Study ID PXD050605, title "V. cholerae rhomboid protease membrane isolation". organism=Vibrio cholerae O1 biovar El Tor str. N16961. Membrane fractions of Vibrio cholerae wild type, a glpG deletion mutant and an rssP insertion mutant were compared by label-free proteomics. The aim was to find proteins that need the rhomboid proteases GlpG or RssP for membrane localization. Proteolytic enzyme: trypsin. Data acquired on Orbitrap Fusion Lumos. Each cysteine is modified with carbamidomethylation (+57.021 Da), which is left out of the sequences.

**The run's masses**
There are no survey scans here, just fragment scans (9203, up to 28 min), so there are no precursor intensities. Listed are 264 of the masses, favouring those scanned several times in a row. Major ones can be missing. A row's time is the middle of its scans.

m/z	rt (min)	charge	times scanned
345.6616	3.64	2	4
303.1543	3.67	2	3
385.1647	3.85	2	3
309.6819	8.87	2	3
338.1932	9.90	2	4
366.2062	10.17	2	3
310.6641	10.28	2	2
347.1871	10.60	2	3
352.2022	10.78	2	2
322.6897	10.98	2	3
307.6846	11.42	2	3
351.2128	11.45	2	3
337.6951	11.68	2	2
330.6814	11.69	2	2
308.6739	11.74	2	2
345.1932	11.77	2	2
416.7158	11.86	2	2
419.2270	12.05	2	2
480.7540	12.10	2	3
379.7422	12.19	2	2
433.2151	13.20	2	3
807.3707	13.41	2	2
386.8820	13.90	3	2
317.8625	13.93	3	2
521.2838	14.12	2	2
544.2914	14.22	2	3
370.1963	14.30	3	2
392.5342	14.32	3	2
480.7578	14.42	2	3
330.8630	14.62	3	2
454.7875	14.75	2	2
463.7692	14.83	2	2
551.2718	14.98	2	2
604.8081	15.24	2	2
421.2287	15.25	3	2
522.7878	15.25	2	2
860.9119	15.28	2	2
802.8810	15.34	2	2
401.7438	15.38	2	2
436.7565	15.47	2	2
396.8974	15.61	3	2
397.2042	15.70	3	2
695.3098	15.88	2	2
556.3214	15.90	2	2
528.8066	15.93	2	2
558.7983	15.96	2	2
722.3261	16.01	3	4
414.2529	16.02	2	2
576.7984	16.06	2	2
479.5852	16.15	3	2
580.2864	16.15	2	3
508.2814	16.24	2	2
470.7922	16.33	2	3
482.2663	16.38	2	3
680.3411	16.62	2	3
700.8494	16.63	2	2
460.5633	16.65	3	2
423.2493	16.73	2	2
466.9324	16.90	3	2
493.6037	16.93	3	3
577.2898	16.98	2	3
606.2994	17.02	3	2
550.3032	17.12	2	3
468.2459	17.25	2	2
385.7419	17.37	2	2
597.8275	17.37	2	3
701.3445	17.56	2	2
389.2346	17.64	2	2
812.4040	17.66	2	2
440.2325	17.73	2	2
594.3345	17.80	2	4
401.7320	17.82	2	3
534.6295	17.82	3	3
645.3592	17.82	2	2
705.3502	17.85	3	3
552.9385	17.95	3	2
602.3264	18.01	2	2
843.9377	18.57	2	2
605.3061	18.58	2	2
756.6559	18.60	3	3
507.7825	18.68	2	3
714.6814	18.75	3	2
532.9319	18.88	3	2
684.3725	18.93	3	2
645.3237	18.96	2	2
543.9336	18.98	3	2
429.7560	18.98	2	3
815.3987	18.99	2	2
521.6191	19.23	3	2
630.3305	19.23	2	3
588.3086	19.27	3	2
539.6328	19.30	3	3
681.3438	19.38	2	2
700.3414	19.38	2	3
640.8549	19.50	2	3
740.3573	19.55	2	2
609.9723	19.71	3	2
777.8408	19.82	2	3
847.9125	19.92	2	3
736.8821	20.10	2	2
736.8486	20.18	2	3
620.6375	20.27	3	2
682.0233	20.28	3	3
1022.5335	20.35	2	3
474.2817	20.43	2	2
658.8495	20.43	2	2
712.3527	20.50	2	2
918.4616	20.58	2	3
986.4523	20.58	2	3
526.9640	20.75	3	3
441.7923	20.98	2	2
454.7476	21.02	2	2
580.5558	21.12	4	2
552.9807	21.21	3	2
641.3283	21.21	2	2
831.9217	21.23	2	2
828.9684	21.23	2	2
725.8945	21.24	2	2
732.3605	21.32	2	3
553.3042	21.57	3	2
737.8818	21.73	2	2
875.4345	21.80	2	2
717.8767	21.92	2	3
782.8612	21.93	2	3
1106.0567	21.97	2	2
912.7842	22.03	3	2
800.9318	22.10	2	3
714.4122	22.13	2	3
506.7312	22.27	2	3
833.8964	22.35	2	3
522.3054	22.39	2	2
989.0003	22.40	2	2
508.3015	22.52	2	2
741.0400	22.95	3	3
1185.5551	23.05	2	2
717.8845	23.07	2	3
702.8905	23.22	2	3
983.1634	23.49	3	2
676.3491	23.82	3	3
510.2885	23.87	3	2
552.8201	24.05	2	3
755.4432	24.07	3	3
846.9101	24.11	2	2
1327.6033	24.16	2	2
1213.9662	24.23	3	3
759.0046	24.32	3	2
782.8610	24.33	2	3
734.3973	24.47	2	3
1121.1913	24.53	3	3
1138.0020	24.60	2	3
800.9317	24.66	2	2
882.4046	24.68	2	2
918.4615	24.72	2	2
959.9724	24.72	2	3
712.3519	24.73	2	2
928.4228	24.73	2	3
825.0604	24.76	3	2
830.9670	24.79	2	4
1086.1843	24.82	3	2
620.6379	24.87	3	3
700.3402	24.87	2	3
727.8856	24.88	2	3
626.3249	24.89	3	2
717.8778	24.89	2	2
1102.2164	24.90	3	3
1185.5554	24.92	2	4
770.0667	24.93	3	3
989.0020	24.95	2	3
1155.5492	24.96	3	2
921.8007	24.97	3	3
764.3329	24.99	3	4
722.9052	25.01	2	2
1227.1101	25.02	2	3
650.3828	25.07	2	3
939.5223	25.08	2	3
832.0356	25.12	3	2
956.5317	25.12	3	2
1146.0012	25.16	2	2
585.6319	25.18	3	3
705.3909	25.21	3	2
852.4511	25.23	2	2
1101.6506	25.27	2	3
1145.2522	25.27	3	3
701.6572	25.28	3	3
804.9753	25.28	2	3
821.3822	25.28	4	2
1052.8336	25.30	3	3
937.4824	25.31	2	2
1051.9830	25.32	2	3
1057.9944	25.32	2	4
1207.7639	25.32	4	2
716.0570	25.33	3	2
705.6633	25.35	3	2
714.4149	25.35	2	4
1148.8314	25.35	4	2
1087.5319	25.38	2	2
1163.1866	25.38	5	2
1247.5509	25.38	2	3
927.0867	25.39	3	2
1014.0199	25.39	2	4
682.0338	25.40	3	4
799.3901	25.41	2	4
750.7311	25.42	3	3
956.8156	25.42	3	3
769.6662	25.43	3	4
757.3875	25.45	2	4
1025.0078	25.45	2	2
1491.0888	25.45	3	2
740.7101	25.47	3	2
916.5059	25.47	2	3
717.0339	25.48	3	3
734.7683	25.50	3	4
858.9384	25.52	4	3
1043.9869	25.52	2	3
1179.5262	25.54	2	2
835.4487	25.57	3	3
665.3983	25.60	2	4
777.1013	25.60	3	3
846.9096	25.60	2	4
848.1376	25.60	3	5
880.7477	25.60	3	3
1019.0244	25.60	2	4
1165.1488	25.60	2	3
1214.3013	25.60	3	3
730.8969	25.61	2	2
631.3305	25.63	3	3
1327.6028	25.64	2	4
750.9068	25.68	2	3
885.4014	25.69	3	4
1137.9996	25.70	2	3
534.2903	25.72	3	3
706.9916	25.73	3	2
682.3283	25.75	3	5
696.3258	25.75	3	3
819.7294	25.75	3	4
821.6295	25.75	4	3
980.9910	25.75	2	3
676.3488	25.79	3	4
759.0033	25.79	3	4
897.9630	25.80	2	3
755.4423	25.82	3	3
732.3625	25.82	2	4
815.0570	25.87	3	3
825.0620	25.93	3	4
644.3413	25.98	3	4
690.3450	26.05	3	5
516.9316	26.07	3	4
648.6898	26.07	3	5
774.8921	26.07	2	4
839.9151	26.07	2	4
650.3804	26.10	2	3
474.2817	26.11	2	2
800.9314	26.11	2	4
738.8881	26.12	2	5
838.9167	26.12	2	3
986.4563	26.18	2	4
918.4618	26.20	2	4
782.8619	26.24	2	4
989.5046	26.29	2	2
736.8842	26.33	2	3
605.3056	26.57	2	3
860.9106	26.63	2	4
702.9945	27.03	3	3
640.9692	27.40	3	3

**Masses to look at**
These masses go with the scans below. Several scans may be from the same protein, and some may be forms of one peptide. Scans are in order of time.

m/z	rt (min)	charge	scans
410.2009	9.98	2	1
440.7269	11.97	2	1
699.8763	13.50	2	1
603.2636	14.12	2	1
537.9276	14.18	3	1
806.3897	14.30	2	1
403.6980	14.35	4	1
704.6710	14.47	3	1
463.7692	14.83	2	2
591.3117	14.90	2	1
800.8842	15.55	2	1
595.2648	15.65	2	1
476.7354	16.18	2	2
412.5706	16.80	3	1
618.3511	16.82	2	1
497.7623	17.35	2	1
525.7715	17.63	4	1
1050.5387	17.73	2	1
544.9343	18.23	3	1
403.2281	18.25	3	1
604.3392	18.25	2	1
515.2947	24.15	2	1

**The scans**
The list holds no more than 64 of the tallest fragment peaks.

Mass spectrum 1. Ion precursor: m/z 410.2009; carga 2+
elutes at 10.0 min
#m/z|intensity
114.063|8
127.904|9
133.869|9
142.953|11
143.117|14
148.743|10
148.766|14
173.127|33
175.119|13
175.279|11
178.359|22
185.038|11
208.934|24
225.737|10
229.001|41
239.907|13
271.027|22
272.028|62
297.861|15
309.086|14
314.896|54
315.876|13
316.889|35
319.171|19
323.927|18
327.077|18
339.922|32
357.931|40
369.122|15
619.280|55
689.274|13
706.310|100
Ranking:
1. ISGQDSGR, 0.98
From: 2-oxoglutarate dehydrogenase E1 component (VC_2087, Q9KQB3)
Interpreted peaks: 175.12 -> y1, 319.17 -> y3, 619.28 -> y6, 706.31 -> y7, 689.27 -> y7-NH3, 173.13 -> a2

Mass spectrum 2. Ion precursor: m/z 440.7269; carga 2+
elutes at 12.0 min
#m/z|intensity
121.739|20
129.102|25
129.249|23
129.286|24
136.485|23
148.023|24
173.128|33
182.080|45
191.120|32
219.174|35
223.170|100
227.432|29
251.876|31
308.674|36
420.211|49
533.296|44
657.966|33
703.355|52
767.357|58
Ranking:
1. LSM[+15.9949]ISGEK, 0.90
From: 2-oxoglutarate dehydrogenase E1 component (VC_2087, Q9KQB3)
Interpreted peaks: 420.21 -> y4, 533.30 -> y5, 767.36 -> y7, 129.10 -> y1-H2O, 173.13 -> a2

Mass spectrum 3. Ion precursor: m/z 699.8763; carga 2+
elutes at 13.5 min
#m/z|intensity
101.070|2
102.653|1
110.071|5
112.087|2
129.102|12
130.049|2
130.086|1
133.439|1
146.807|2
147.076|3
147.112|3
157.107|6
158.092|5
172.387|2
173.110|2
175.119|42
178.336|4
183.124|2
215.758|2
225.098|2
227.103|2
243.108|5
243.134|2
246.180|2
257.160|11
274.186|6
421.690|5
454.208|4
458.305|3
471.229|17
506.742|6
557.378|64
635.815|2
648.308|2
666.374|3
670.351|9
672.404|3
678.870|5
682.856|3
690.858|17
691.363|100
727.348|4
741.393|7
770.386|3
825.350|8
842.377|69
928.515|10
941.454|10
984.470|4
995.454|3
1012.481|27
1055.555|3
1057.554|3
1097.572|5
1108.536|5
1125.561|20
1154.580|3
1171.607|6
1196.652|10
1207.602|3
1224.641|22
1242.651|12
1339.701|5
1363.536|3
Ranking:
1. RANEQQDVAIVR, 0.99
From: 2-oxoglutarate dehydrogenase E1 component (VC_2087, Q9KQB3)
Interpreted peaks: 175.12 -> y1, 274.19 -> y2, 458.31 -> y4, 557.38 -> y5, 672.40 -> y6, 928.52 -> y8, 1057.55 -> y9, 1171.61 -> y10, 1242.65 -> y11, 471.23 -> b4, 727.35 -> b6, 842.38 -> b7, 421.69 -> b7++, 941.45 -> b8, 1012.48 -> b9, 506.74 -> b9++, 1125.56 -> b10, 1224.64 -> b11, 157.11 -> y1-H2O, 158.09 -> y1-NH3, 257.16 -> y2-NH3, 1154.58 -> y10-NH3, 454.21 -> b4-NH3, 825.35 -> b7-NH3, 995.45 -> b9-NH3, 1108.54 -> b10-NH3, 1207.60 -> b11-NH3, 1097.57 -> a10, 690.86 -> prec-H2O++, 691.36 -> prec-NH3++, 101.07 -> Imm-Q, 112.09 -> Imm-R-NH3

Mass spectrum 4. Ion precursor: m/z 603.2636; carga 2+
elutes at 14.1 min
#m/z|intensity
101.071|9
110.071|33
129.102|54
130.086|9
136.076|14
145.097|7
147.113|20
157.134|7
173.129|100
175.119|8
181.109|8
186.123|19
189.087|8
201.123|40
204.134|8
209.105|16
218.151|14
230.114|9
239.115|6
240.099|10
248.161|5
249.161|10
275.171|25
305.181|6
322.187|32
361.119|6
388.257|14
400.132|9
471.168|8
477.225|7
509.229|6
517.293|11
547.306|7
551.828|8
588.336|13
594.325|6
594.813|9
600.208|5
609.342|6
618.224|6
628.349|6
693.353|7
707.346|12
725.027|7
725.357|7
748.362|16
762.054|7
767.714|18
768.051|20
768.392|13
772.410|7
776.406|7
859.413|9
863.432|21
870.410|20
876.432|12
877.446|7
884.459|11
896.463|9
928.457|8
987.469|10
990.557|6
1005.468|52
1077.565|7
Ranking:
1. STM[+15.9949]YCTDIAK, 0.99
From: 2-oxoglutarate dehydrogenase E1 component (VC_2087, Q9KQB3)
Interpreted peaks: 147.11 -> y1, 218.15 -> y2, 547.31 -> y5, 707.35 -> y6, 870.41 -> y7, 509.23 -> y8++, 189.09 -> b2, 129.10 -> y1-H2O, 130.09 -> y1-NH3, 201.12 -> y2-NH3, 477.23 -> y8-CH4SO++, 136.08 -> Imm-Y

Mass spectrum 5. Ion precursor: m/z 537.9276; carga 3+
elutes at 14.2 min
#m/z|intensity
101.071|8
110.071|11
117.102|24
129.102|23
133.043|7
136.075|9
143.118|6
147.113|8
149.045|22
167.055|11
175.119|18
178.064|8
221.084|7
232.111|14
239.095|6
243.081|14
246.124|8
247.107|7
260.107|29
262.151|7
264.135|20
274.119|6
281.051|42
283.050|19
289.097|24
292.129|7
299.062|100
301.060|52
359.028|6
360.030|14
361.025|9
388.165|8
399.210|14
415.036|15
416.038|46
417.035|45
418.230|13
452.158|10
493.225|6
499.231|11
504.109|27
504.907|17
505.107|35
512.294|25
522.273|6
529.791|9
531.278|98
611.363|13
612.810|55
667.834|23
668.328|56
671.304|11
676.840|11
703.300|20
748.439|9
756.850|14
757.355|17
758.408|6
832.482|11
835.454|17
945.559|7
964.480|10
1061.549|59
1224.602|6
Ranking:
1. VCQYPESHVLHSR, 0.99
From: 2-oxoglutarate dehydrogenase E1 component (VC_2087, Q9KQB3)
Interpreted peaks: 175.12 -> y1, 262.15 -> y2, 399.21 -> y3, 512.29 -> y4, 611.36 -> y5, 835.45 -> y7, 418.23 -> y7++, 1061.55 -> y9, 531.28 -> y9++, 1224.60 -> y10, 612.81 -> y10++, 676.84 -> y11++, 756.85 -> y12++, 504.91 -> y12+++, 260.11 -> b2, 388.17 -> b3, 522.27 -> y9-H2O++, 667.83 -> y11-H2O++, 668.33 -> y11-NH3++, 232.11 -> a2, 264.14 -> int QY-CO, 289.10 -> int CQ, 292.13 -> int QY, 452.16 -> int CQY, 101.07 -> Imm-Q, 110.07 -> Imm-H, 133.04 -> Imm-C(cam), 136.08 -> Imm-Y, 757.36 -> y12++ iso1

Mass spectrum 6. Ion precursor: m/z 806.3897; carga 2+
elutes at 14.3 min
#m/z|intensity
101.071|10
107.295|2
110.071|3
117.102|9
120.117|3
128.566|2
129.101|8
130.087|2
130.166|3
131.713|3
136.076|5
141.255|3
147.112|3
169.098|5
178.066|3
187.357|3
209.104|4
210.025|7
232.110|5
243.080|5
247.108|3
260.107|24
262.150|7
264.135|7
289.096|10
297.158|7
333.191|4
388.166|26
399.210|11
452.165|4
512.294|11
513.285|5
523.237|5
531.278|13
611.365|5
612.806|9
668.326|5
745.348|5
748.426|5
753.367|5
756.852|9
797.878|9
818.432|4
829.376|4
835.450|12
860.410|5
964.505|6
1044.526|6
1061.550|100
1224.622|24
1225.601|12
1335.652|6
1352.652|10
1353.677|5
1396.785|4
The same neutral mass as scan 5, at another charge and at about the same time. Shared peaks include that scan's y4, y5, y7, y9, y9++, y10, y10++ and y12++.
Ranking:
1. VCQYPESHVLHSR, 0.99
From: 2-oxoglutarate dehydrogenase E1 component (VC_2087, Q9KQB3)
Interpreted peaks: 262.15 -> y2, 399.21 -> y3, 512.29 -> y4, 611.37 -> y5, 748.43 -> y6, 835.45 -> y7, 964.51 -> y8, 1061.55 -> y9, 531.28 -> y9++, 1224.62 -> y10, 612.81 -> y10++, 1352.65 -> y11, 756.85 -> y12++, 260.11 -> b2, 388.17 -> b3, 818.43 -> y7-NH3, 1044.53 -> y9-NH3, 1335.65 -> y11-NH3, 668.33 -> y11-NH3++, 232.11 -> a2, 797.88 -> prec-NH3++, 289.10 -> int CQ, 101.07 -> Imm-Q, 110.07 -> Imm-H, 136.08 -> Imm-Y

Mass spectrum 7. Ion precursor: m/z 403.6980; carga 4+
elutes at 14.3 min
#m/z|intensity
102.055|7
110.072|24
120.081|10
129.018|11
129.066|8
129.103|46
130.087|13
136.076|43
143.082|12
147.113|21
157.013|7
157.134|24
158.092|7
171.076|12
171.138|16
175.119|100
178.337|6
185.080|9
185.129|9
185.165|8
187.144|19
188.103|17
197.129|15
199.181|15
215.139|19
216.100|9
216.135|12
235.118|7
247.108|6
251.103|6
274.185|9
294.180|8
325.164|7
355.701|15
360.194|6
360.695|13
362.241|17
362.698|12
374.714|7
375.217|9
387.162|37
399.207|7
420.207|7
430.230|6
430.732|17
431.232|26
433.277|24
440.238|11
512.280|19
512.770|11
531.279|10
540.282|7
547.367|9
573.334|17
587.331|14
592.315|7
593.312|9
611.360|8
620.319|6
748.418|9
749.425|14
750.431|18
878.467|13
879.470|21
The same neutral mass as scan 5, in a different charge state and at about the same time. Recurring here: scan 5's y1, y3, y5 and y9++.
Ranking:
1. VCQYPESHVLHSR, 0.90
From: 2-oxoglutarate dehydrogenase E1 component (VC_2087, Q9KQB3)
Interpreted peaks: 175.12 -> y1, 399.21 -> y3, 611.36 -> y5, 748.42 -> y6, 374.71 -> y6++, 531.28 -> y9++, 158.09 -> y1-NH3, 102.06 -> Imm-E, 110.07 -> Imm-H, 136.08 -> Imm-Y

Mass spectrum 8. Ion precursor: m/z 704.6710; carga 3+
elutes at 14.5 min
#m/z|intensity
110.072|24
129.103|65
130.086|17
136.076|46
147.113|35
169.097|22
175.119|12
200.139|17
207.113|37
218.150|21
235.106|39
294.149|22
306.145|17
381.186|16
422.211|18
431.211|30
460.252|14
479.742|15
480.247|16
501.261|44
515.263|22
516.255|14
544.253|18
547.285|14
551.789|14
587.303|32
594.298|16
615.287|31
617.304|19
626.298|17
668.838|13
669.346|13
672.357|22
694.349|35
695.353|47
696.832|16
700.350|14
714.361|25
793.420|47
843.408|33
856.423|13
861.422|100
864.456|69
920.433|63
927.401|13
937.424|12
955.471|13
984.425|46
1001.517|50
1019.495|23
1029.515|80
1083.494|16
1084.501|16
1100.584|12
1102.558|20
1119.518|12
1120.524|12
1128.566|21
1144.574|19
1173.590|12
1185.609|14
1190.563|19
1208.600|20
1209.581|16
Ranking:
1. YAGRPASASPAVGYM[+15.9949]SVHM[+15.9949]K, 0.99
From: 2-oxoglutarate dehydrogenase E1 component (VC_2087, Q9KQB3)
Interpreted peaks: 147.11 -> y1, 294.15 -> y2, 431.21 -> y3, 617.30 -> y5, 927.40 -> y7, 984.43 -> y8, 1083.49 -> y9, 626.30 -> y11++, 235.11 -> b2, 861.42 -> b9, 479.74 -> b10++, 1029.52 -> b11, 515.26 -> b11++, 1128.57 -> b12, 1185.61 -> b13, 129.10 -> y1-H2O, 130.09 -> y1-NH3, 700.35 -> y6-CH4SO, 920.43 -> y8-CH4SO, 1019.50 -> y9-CH4SO, 594.30 -> y11-CH4SO++, 843.41 -> b9-H2O, 422.21 -> b9-H2O++, 207.11 -> a2, 1001.52 -> a11, 1100.58 -> a12, 110.07 -> Imm-H, 136.08 -> Imm-Y, 480.25 -> b10++ iso1, 1084.50 -> y9 iso1

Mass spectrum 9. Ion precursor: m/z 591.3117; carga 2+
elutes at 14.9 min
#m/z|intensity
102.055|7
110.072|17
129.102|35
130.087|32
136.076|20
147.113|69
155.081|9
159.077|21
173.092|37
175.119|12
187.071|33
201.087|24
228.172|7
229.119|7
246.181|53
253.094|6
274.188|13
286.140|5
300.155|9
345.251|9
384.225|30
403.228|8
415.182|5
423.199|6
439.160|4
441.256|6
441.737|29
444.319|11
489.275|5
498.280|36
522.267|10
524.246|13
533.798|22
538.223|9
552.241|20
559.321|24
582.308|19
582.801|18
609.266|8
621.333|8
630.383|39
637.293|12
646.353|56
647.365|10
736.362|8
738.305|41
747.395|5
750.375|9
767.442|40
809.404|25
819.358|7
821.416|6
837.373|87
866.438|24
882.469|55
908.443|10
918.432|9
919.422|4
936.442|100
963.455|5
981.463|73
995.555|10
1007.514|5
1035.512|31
Ranking:
1. DALDHGEVVVK, 0.99
From: 2-oxoglutarate dehydrogenase E1 component (VC_2087, Q9KQB3)
Interpreted peaks: 147.11 -> y1, 246.18 -> y2, 345.25 -> y3, 444.32 -> y4, 630.38 -> y6, 767.44 -> y7, 384.23 -> y7++, 882.47 -> y8, 441.74 -> y8++, 995.56 -> y9, 498.28 -> y9++, 533.80 -> y10++, 187.07 -> b2, 300.16 -> b3, 415.18 -> b4, 552.24 -> b5, 609.27 -> b6, 738.31 -> b7, 837.37 -> b8, 936.44 -> b9, 1035.51 -> b10, 129.10 -> y1-H2O, 130.09 -> y1-NH3, 228.17 -> y2-H2O, 489.28 -> y9-H2O++, 819.36 -> b8-H2O, 918.43 -> b9-H2O, 159.08 -> a2, 524.25 -> a5, 908.44 -> a9, 1007.51 -> a10, 582.31 -> prec-H2O++, 582.80 -> prec-NH3++, 229.12 -> int LD, 253.09 -> int DH, 286.14 -> int GEV, 423.20 -> int LDHG, 439.16 -> int DHGE, 102.06 -> Imm-E, 110.07 -> Imm-H

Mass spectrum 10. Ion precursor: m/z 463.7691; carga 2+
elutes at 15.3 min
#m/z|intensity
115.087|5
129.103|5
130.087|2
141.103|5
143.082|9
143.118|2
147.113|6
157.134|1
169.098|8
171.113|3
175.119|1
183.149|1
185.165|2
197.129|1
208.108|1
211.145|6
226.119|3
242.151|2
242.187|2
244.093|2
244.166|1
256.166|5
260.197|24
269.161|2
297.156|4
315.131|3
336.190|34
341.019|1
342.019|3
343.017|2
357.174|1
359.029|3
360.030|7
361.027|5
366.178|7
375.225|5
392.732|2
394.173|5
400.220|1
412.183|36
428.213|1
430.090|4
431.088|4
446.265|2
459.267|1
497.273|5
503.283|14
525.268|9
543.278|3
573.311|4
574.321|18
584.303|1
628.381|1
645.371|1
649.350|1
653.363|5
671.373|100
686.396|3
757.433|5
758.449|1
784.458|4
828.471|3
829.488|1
Ranking:
1. AAIPAGADLK, 0.99
From: 2-oxoglutarate dehydrogenase E1 component (VC_2087, Q9KQB3)
Interpreted peaks: 147.11 -> y1, 260.20 -> y2, 375.23 -> y3, 446.27 -> y4, 503.28 -> y5, 574.32 -> y6, 671.37 -> y7, 336.19 -> y7++, 784.46 -> y8, 392.73 -> y8++, 143.08 -> b2, 256.17 -> b3, 129.10 -> y1-H2O, 130.09 -> y1-NH3, 242.19 -> y2-H2O, 653.36 -> y7-H2O, 115.09 -> a2, 141.10 -> int PA-CO, 169.10 -> int PA, 183.15 -> int IP-CO, 211.15 -> int IP, 226.12 -> int PAG, 244.09 -> int GAD, 297.16 -> int PAGA, 315.13 -> int AGAD, 412.18 -> int PAGAD, 525.27 -> int PAGADL

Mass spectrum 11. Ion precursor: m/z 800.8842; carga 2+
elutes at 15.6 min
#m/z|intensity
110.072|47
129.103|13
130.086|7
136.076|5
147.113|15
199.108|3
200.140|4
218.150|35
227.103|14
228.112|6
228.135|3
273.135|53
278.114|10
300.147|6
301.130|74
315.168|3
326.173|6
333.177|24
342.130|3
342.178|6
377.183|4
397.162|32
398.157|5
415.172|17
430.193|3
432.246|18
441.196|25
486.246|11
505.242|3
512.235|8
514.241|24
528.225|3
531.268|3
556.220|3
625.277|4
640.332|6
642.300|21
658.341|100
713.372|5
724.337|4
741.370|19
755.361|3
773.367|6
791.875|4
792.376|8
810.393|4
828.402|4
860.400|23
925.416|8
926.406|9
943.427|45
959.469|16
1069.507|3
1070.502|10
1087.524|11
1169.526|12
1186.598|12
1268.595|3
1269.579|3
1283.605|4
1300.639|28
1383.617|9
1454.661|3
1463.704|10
Ranking:
1. HYNVQVSDPEVDAK, 0.99
From: 2-oxoglutarate dehydrogenase E1 component (VC_2087, Q9KQB3)
Interpreted peaks: 147.11 -> y1, 218.15 -> y2, 333.18 -> y3, 432.25 -> y4, 658.34 -> y6, 773.37 -> y7, 860.40 -> y8, 959.47 -> y9, 1087.52 -> y10, 1186.60 -> y11, 1300.64 -> y12, 1463.70 -> y13, 301.13 -> b2, 415.17 -> b3, 514.24 -> b4, 642.30 -> b5, 741.37 -> b6, 828.40 -> b7, 943.43 -> b8, 1169.53 -> b10, 1268.60 -> b11, 1383.62 -> b12, 1454.66 -> b13, 129.10 -> y1-H2O, 130.09 -> y1-NH3, 200.14 -> y2-H2O, 315.17 -> y3-H2O, 640.33 -> y6-H2O, 755.36 -> y7-H2O, 1069.51 -> y10-H2O, 1070.50 -> y10-NH3, 1283.61 -> y12-NH3, 397.16 -> b3-H2O, 625.28 -> b5-NH3, 724.34 -> b6-NH3, 810.39 -> b7-H2O, 925.42 -> b8-H2O, 926.41 -> b8-NH3, 512.24 -> b9-NH3++, 273.14 -> a2, 486.25 -> a4, 713.37 -> a6, 791.88 -> prec-H2O++, 792.38 -> prec-NH3++, 199.11 -> int PE-CO, 227.10 -> int PE, 228.14 -> int VQ, 278.11 -> int YN, 326.17 -> int PEV, 342.13 -> int DPE, 342.18 -> int NVQ, 377.18 -> int YNV, 430.19 -> int QVSD, 441.20 -> int DPEV, 505.24 -> int YNVQ, 110.07 -> Imm-H, 136.08 -> Imm-Y

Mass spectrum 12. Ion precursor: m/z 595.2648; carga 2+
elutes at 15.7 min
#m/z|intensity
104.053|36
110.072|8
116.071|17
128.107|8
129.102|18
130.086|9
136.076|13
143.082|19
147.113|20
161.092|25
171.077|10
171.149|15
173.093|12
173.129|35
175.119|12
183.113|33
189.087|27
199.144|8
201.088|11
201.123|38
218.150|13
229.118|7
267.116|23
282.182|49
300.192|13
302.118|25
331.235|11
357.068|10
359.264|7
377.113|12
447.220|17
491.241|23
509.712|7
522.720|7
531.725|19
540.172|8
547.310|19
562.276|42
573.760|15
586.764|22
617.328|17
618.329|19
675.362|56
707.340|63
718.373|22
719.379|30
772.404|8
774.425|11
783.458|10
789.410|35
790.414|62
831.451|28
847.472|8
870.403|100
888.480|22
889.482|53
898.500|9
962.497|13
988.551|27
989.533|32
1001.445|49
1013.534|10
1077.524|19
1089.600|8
Compared with scan 4, this peptide measures about 16.00 Da lighter. Shared peaks include scan 4's b2, y1, y2, y5, y6 and y7.
Ranking:
1. STMYCTDIAK, 0.99
From: 2-oxoglutarate dehydrogenase E1 component (VC_2087, Q9KQB3)
Interpreted peaks: 147.11 -> y1, 218.15 -> y2, 331.24 -> y3, 547.31 -> y5, 707.34 -> y6, 870.40 -> y7, 1001.45 -> y8, 189.09 -> b2, 129.10 -> y1-H2O, 130.09 -> y1-NH3, 201.12 -> y2-NH3, 171.08 -> b2-H2O, 302.12 -> b3-H2O, 161.09 -> a2, 377.11 -> int CTD, 104.05 -> Imm-M, 136.08 -> Imm-Y
Likely also present: VTVVATGIGNEK (2+), giving 300.19 -> b3, 447.22 -> y4, 617.33 -> y6, 718.37 -> y7, 789.41 -> y8, 888.48 -> y9

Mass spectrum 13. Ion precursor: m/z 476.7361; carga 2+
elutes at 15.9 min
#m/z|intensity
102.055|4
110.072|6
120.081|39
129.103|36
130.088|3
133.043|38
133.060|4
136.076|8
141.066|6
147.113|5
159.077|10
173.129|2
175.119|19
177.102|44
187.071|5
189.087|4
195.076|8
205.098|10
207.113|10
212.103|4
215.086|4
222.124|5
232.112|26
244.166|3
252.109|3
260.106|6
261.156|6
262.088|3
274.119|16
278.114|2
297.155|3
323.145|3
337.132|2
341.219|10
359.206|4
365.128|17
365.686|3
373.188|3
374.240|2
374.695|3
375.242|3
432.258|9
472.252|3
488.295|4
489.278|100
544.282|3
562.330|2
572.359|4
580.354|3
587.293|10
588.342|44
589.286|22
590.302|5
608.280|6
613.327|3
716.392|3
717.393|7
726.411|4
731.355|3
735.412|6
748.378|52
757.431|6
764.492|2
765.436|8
Ranking:
1. GFCVGGTVR, 0.99
From: 2-oxoglutarate dehydrogenase E1 component (VC_2087, Q9KQB3)
Interpreted peaks: 175.12 -> y1, 432.26 -> y4, 489.28 -> y5, 588.34 -> y6, 748.38 -> y7, 374.70 -> y7++, 205.10 -> b2, 365.13 -> b3, 472.25 -> y5-NH3, 731.36 -> y7-NH3, 365.69 -> y7-H2O++, 177.10 -> a2, 337.13 -> a3, 141.07 -> int GT-H2O, 159.08 -> int GT, 232.11 -> int CV-CO, 260.11 -> int CV, 120.08 -> Imm-F, 133.04 -> Imm-C(cam)

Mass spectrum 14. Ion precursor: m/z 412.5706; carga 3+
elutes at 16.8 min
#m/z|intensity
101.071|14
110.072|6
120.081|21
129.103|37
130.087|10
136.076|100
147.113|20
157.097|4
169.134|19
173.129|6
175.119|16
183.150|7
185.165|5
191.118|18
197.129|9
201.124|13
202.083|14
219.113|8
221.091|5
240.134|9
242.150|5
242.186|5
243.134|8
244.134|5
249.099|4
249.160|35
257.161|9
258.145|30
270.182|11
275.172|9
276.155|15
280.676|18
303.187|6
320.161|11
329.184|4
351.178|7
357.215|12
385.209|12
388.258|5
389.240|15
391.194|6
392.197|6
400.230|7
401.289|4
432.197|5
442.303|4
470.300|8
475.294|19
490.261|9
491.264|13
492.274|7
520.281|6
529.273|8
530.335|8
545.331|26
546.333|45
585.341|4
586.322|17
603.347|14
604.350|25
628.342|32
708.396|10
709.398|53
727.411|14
Ranking:
1. LKDIYQSLQK, 0.99
From: 2-oxoglutarate dehydrogenase E1 component (VC_2087, Q9KQB3)
Interpreted peaks: 147.11 -> y1, 275.17 -> y2, 388.26 -> y3, 475.29 -> y4, 603.35 -> y5, 242.19 -> b2, 357.22 -> b3, 470.30 -> b4, 129.10 -> y1-H2O, 130.09 -> y1-NH3, 257.16 -> y2-H2O, 258.15 -> y2-NH3, 585.34 -> y5-H2O, 586.32 -> y5-NH3, 442.30 -> a4, 329.18 -> int QSL, 520.28 -> int KDIY, 101.07 -> Imm-Q, 136.08 -> Imm-Y
Likely also present: IYGVLEK (2+), giving 276.16 -> y2, 389.24 -> y3, 545.33 -> y5, 546.33 -> b5, 708.40 -> y6

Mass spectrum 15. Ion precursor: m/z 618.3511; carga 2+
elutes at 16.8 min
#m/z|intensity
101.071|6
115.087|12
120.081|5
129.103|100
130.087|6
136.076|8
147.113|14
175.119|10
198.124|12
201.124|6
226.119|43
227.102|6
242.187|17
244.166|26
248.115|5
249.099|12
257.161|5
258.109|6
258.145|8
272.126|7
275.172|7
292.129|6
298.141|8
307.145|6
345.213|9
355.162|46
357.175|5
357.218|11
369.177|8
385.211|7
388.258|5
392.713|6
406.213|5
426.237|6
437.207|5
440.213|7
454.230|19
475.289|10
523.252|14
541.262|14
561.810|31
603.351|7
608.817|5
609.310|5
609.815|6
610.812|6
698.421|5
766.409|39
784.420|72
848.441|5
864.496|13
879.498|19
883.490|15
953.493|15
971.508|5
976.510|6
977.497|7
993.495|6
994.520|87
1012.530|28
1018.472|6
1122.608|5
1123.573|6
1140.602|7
Same neutral mass as scan 14, at another charge and at about the same time. The peaks in common include scan 14's b2, b3, y1, y2, y3, y4 and y5.
Ranking:
1. LKDIYQSLQK, 0.99
From: 2-oxoglutarate dehydrogenase E1 component (VC_2087, Q9KQB3)
Interpreted peaks: 147.11 -> y1, 275.17 -> y2, 388.26 -> y3, 475.29 -> y4, 603.35 -> y5, 766.41 -> y6, 879.50 -> y7, 994.52 -> y8, 1122.61 -> y9, 561.81 -> y9++, 242.19 -> b2, 357.22 -> b3, 848.44 -> b7, 129.10 -> y1-H2O, 130.09 -> y1-NH3, 257.16 -> y2-H2O, 258.15 -> y2-NH3, 976.51 -> y8-H2O, 977.50 -> y8-NH3, 101.07 -> Imm-Q, 136.08 -> Imm-Y

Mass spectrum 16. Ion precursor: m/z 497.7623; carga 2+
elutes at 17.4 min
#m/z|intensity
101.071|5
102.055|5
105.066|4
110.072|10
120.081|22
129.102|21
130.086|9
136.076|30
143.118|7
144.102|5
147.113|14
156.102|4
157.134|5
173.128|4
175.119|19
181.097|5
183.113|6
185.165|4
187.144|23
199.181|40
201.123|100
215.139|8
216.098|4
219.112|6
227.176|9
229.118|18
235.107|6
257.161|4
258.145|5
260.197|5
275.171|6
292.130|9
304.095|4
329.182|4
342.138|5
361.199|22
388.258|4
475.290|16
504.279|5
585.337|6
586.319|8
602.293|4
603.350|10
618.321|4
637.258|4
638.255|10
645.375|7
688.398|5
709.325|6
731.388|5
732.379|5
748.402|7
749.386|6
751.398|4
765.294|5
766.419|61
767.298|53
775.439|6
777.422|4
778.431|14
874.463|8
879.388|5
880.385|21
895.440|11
Against scan 15, the neutral mass is about 241.18 Da lighter. The peaks in common include that scan's y1, y2, y3, y4, y5 and y6.
Ranking:
1. DIYQSLQK, 0.98
From: 2-oxoglutarate dehydrogenase E1 component (VC_2087, Q9KQB3)
Interpreted peaks: 147.11 -> y1, 275.17 -> y2, 388.26 -> y3, 475.29 -> y4, 603.35 -> y5, 766.42 -> y6, 229.12 -> b2, 129.10 -> y1-H2O, 130.09 -> y1-NH3, 257.16 -> y2-H2O, 258.15 -> y2-NH3, 585.34 -> y5-H2O, 586.32 -> y5-NH3, 748.40 -> y6-H2O, 749.39 -> y6-NH3, 201.12 -> a2, 329.18 -> int QSL, 101.07 -> Imm-Q, 136.08 -> Imm-Y

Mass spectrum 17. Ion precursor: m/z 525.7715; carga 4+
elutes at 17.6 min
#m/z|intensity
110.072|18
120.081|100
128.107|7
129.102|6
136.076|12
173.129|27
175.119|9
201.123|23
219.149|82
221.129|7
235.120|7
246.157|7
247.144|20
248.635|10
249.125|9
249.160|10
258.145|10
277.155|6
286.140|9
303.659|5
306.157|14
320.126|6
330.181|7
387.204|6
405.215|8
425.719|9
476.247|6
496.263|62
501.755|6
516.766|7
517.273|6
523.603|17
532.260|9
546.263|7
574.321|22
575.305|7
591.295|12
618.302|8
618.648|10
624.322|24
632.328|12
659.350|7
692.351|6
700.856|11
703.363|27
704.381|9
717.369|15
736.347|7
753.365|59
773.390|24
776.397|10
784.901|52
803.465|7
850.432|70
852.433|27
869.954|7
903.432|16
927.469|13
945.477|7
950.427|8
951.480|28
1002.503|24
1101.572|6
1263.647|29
Ranking:
1. VFDGLPAHPTNVVEQPHSR, 0.99
From: 2-oxoglutarate dehydrogenase E1 component (VC_2087, Q9KQB3)
Interpreted peaks: 175.12 -> y1, 496.26 -> y4, 248.64 -> y4++, 624.32 -> y5, 753.37 -> y6, 852.43 -> y7, 1263.65 -> y11, 632.33 -> y11++, 700.86 -> y12++, 784.90 -> y14++, 523.60 -> y14+++, 869.95 -> y16++, 927.47 -> y17++, 618.65 -> y17+++, 247.14 -> b2, 303.66 -> y5-H2O++, 219.15 -> a2, 235.12 -> int HP, 286.14 -> int DGL, 306.16 -> int PAH, 320.13 -> int FDG, 618.30 -> int PAHPTN, 110.07 -> Imm-H, 120.08 -> Imm-F

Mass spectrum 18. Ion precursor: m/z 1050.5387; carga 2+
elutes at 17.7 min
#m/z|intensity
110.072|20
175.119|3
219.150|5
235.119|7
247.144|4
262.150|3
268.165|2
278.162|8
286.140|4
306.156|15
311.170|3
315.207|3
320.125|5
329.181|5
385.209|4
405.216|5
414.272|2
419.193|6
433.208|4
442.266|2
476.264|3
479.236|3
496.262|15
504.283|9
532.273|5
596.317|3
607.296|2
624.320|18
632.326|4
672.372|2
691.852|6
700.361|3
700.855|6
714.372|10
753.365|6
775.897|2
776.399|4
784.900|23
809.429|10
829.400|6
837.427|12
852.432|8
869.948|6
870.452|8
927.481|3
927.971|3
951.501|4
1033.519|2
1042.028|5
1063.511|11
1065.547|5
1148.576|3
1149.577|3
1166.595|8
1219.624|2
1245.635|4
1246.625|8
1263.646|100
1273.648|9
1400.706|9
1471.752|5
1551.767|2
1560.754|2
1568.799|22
Same neutral mass as scan 17, at another charge and at about the same time. The peaks in common include scan 17's y5, y6, y7, y11, y11++, y12++, y14++ and y16++.
Ranking:
1. VFDGLPAHPTNVVEQPHSR, 0.99
From: 2-oxoglutarate dehydrogenase E1 component (VC_2087, Q9KQB3)
Interpreted peaks: 175.12 -> y1, 262.15 -> y2, 496.26 -> y4, 624.32 -> y5, 753.37 -> y6, 852.43 -> y7, 951.50 -> y8, 1065.55 -> y9, 1166.60 -> y10, 1263.65 -> y11, 632.33 -> y11++, 1400.71 -> y12, 700.86 -> y12++, 1471.75 -> y13, 1568.80 -> y14, 784.90 -> y14++, 869.95 -> y16++, 247.14 -> b2, 419.19 -> b4, 532.27 -> b5, 700.36 -> b7, 837.43 -> b8, 1149.58 -> b11, 479.24 -> y4-NH3, 607.30 -> y5-NH3, 1148.58 -> y10-H2O, 1245.64 -> y11-H2O, 1246.63 -> y11-NH3, 691.85 -> y12-H2O++, 1551.77 -> y14-NH3, 775.90 -> y14-H2O++, 219.15 -> a2, 504.28 -> a5, 672.37 -> a7, 809.43 -> a8, 1042.03 -> prec-NH3++, 235.12 -> int HP, 268.17 -> int GLP, 286.14 -> int DGL, 306.16 -> int PAH, 320.13 -> int FDG, 433.21 -> int FDGL, 110.07 -> Imm-H, 776.40 -> y14-H2O++ iso1, 870.45 -> y16++ iso1

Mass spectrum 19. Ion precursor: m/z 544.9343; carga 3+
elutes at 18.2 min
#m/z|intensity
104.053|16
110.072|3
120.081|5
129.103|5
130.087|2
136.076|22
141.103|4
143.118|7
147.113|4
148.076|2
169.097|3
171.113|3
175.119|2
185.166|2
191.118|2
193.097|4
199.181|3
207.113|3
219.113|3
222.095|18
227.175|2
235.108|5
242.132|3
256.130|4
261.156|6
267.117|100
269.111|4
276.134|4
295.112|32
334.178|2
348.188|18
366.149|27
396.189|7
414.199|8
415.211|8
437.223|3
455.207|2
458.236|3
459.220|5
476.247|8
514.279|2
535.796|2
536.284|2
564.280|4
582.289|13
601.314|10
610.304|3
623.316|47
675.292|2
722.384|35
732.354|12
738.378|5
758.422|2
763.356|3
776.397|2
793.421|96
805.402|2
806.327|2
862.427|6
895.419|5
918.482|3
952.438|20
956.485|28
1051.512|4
Ranking:
1. PASASPAVGYMSVHMK, 0.99
From: 2-oxoglutarate dehydrogenase E1 component (VC_2087, Q9KQB3)
Interpreted peaks: 147.11 -> y1, 415.21 -> y3, 514.28 -> y4, 601.31 -> y5, 732.35 -> y6, 895.42 -> y7, 952.44 -> y8, 1051.51 -> y9, 610.30 -> y11++, 169.10 -> b2, 256.13 -> b3, 414.20 -> b5, 582.29 -> b7, 738.38 -> b9, 129.10 -> y1-H2O, 130.09 -> y1-NH3, 396.19 -> b5-H2O, 564.28 -> b7-H2O, 141.10 -> a2, 455.21 -> int MSVH, 104.05 -> Imm-M, 110.07 -> Imm-H, 136.08 -> Imm-Y

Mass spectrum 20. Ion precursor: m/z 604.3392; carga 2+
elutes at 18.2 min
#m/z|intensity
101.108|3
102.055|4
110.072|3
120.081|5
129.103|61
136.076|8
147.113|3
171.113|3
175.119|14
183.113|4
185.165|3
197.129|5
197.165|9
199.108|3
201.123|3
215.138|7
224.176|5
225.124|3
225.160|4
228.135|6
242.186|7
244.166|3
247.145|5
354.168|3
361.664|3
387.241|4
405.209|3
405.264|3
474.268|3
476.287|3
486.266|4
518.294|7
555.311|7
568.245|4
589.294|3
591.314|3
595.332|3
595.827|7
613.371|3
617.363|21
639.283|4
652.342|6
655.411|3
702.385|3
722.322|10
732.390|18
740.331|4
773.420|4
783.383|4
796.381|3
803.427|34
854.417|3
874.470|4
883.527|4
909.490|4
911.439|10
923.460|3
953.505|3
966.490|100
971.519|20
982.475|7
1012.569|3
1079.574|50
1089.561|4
Ranking:
1. KLYADVLTER, 0.99
From: 2-oxoglutarate dehydrogenase E1 component (VC_2087, Q9KQB3)
Interpreted peaks: 175.12 -> y1, 405.21 -> y3, 518.29 -> y4, 617.36 -> y5, 732.39 -> y6, 803.43 -> y7, 966.49 -> y8, 1079.57 -> y9, 242.19 -> b2, 476.29 -> b4, 591.31 -> b5, 224.18 -> b2-H2O, 225.16 -> b2-NH3, 387.24 -> b3-H2O, 101.11 -> a1, 595.33 -> prec-H2O++, 595.83 -> prec-NH3++, 197.13 -> int LT-H2O, 215.14 -> int LT, 102.06 -> Imm-E, 136.08 -> Imm-Y
Likely also present: GAVAGAMGISYGR (2+), giving 228.14 -> b3, 652.34 -> y6, 783.38 -> y7, 854.42 -> y8, 911.44 -> y9, 982.48 -> y10

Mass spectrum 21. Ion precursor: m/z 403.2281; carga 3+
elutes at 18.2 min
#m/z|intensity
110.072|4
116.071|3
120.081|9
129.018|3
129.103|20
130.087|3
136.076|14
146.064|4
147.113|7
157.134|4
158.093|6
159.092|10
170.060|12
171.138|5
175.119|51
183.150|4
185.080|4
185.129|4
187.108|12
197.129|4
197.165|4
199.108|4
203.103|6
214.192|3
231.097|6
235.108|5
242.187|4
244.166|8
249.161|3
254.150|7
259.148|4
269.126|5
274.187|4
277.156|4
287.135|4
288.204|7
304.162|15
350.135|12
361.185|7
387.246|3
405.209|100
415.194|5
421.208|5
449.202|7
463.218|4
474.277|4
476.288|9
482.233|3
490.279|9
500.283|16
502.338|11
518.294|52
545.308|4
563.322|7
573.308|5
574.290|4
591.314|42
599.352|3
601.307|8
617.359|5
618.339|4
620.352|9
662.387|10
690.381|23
The same neutral mass as scan 20, in a different charge state and at about the same time. The peaks in common include that scan's b2, b4, b5, y1, y3, y4 and y5.
Ranking:
1. KLYADVLTER, 0.99
From: 2-oxoglutarate dehydrogenase E1 component (VC_2087, Q9KQB3)
Interpreted peaks: 175.12 -> y1, 304.16 -> y2, 405.21 -> y3, 518.29 -> y4, 617.36 -> y5, 242.19 -> b2, 476.29 -> b4, 591.31 -> b5, 690.38 -> b6, 158.09 -> y1-NH3, 287.14 -> y2-NH3, 500.28 -> y4-H2O, 599.35 -> y5-H2O, 573.31 -> b5-H2O, 574.29 -> b5-NH3, 214.19 -> a2, 563.32 -> a5, 662.39 -> a6, 203.10 -> int TE-CO, 231.10 -> int TE, 235.11 -> int YA, 249.16 -> int LY-CO, 277.16 -> int LY, 350.14 -> int YAD, 449.20 -> int YADV, 463.22 -> int LYAD, 136.08 -> Imm-Y

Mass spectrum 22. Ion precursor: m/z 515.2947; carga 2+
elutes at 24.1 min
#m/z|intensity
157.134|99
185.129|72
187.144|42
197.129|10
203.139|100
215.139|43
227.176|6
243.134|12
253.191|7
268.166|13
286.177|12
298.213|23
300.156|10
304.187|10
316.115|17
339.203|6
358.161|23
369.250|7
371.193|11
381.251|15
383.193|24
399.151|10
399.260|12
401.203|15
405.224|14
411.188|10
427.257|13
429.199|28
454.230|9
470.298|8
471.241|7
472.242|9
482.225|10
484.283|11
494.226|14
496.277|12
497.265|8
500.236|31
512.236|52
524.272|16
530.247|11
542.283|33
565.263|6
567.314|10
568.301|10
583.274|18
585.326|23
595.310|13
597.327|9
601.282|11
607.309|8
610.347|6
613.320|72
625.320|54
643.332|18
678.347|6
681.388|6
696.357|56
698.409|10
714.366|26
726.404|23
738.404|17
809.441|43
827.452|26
Ranking:
1. ALIEDALTLA, 0.99
From: 2-oxoglutarate dehydrogenase E1 component (VC_2087, Q9KQB3)
Interpreted peaks: 203.14 -> y2, 304.19 -> y3, 185.13 -> b2, 298.21 -> b3, 427.26 -> b4, 542.28 -> b5, 613.32 -> b6, 726.40 -> b7, 827.45 -> b8, 286.18 -> y3-H2O, 399.26 -> y4-H2O, 470.30 -> y5-H2O, 585.33 -> y6-H2O, 714.37 -> y7-H2O, 524.27 -> b5-H2O, 595.31 -> b6-H2O, 809.44 -> b8-H2O, 157.13 -> a2, 698.41 -> a7, 187.14 -> int LT-CO, 197.13 -> int LT-H2O, 215.14 -> int LT, 227.18 -> int LI, 243.13 -> int IE, 300.16 -> int DAL, 316.12 -> int EDA, 358.16 -> int IED, 401.20 -> int DALT, 429.20 -> int IEDA

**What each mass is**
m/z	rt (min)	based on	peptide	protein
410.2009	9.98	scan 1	ISGQDSGR	2-oxoglutarate dehydrogenase E1 component (Q9KQB3)
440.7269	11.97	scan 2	LSM[+15.9949]ISGEK	2-oxoglutarate dehydrogenase E1 component (Q9KQB3)
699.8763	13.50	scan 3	RANEQQDVAIVR	2-oxoglutarate dehydrogenase E1 component (Q9KQB3)
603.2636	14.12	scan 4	STM[+15.9949]YCTDIAK	2-oxoglutarate dehydrogenase E1 component (Q9KQB3)
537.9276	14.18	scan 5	VCQYPESHVLHSR	2-oxoglutarate dehydrogenase E1 component (Q9KQB3)
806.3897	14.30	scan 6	VCQYPESHVLHSR	2-oxoglutarate dehydrogenase E1 component (Q9KQB3)
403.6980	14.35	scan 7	VCQYPESHVLHSR	2-oxoglutarate dehydrogenase E1 component (Q9KQB3)
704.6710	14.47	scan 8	YAGRPASASPAVGYM[+15.9949]SVHM[+15.9949]K	2-oxoglutarate dehydrogenase E1 component (Q9KQB3)
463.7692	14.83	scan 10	AAIPAGADLK	2-oxoglutarate dehydrogenase E1 component (Q9KQB3)
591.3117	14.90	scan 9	DALDHGEVVVK	2-oxoglutarate dehydrogenase E1 component (Q9KQB3)
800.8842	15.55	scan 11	HYNVQVSDPEVDAK	2-oxoglutarate dehydrogenase E1 component (Q9KQB3)
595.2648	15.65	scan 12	STMYCTDIAK	2-oxoglutarate dehydrogenase E1 component (Q9KQB3)
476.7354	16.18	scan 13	GFCVGGTVR	2-oxoglutarate dehydrogenase E1 component (Q9KQB3)
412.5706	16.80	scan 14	LKDIYQSLQK	2-oxoglutarate dehydrogenase E1 component (Q9KQB3)
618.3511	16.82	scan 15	LKDIYQSLQK	2-oxoglutarate dehydrogenase E1 component (Q9KQB3)
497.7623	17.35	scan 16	DIYQSLQK	2-oxoglutarate dehydrogenase E1 component (Q9KQB3)
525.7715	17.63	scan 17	VFDGLPAHPTNVVEQPHSR	2-oxoglutarate dehydrogenase E1 component (Q9KQB3)
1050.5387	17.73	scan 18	VFDGLPAHPTNVVEQPHSR	2-oxoglutarate dehydrogenase E1 component (Q9KQB3)
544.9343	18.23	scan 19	PASASPAVGYMSVHMK	2-oxoglutarate dehydrogenase E1 component (Q9KQB3)
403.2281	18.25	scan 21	KLYADVLTER	2-oxoglutarate dehydrogenase E1 component (Q9KQB3)
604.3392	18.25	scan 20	KLYADVLTER	2-oxoglutarate dehydrogenase E1 component (Q9KQB3)
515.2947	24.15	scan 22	ALIEDALTLA	2-oxoglutarate dehydrogenase E1 component (Q9KQB3)

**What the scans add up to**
- Scans 1, 2, 3, 4, 5, 6, 7, 8, 9, 10, 11, 12, 13, 14, 15, 16, 17, 18, 19, 20, 21 and 22: 16 peptides of 2-oxoglutarate dehydrogenase E1 component (VC_2087, Q9KQB3). These scans cover residues 44-62, 76-89, 154-163, 380-388, 407-416, 488-497, 514-524, 564-576, 585-592, 616-623, 836-847, 894-923 and 927-936 of its 936 residues.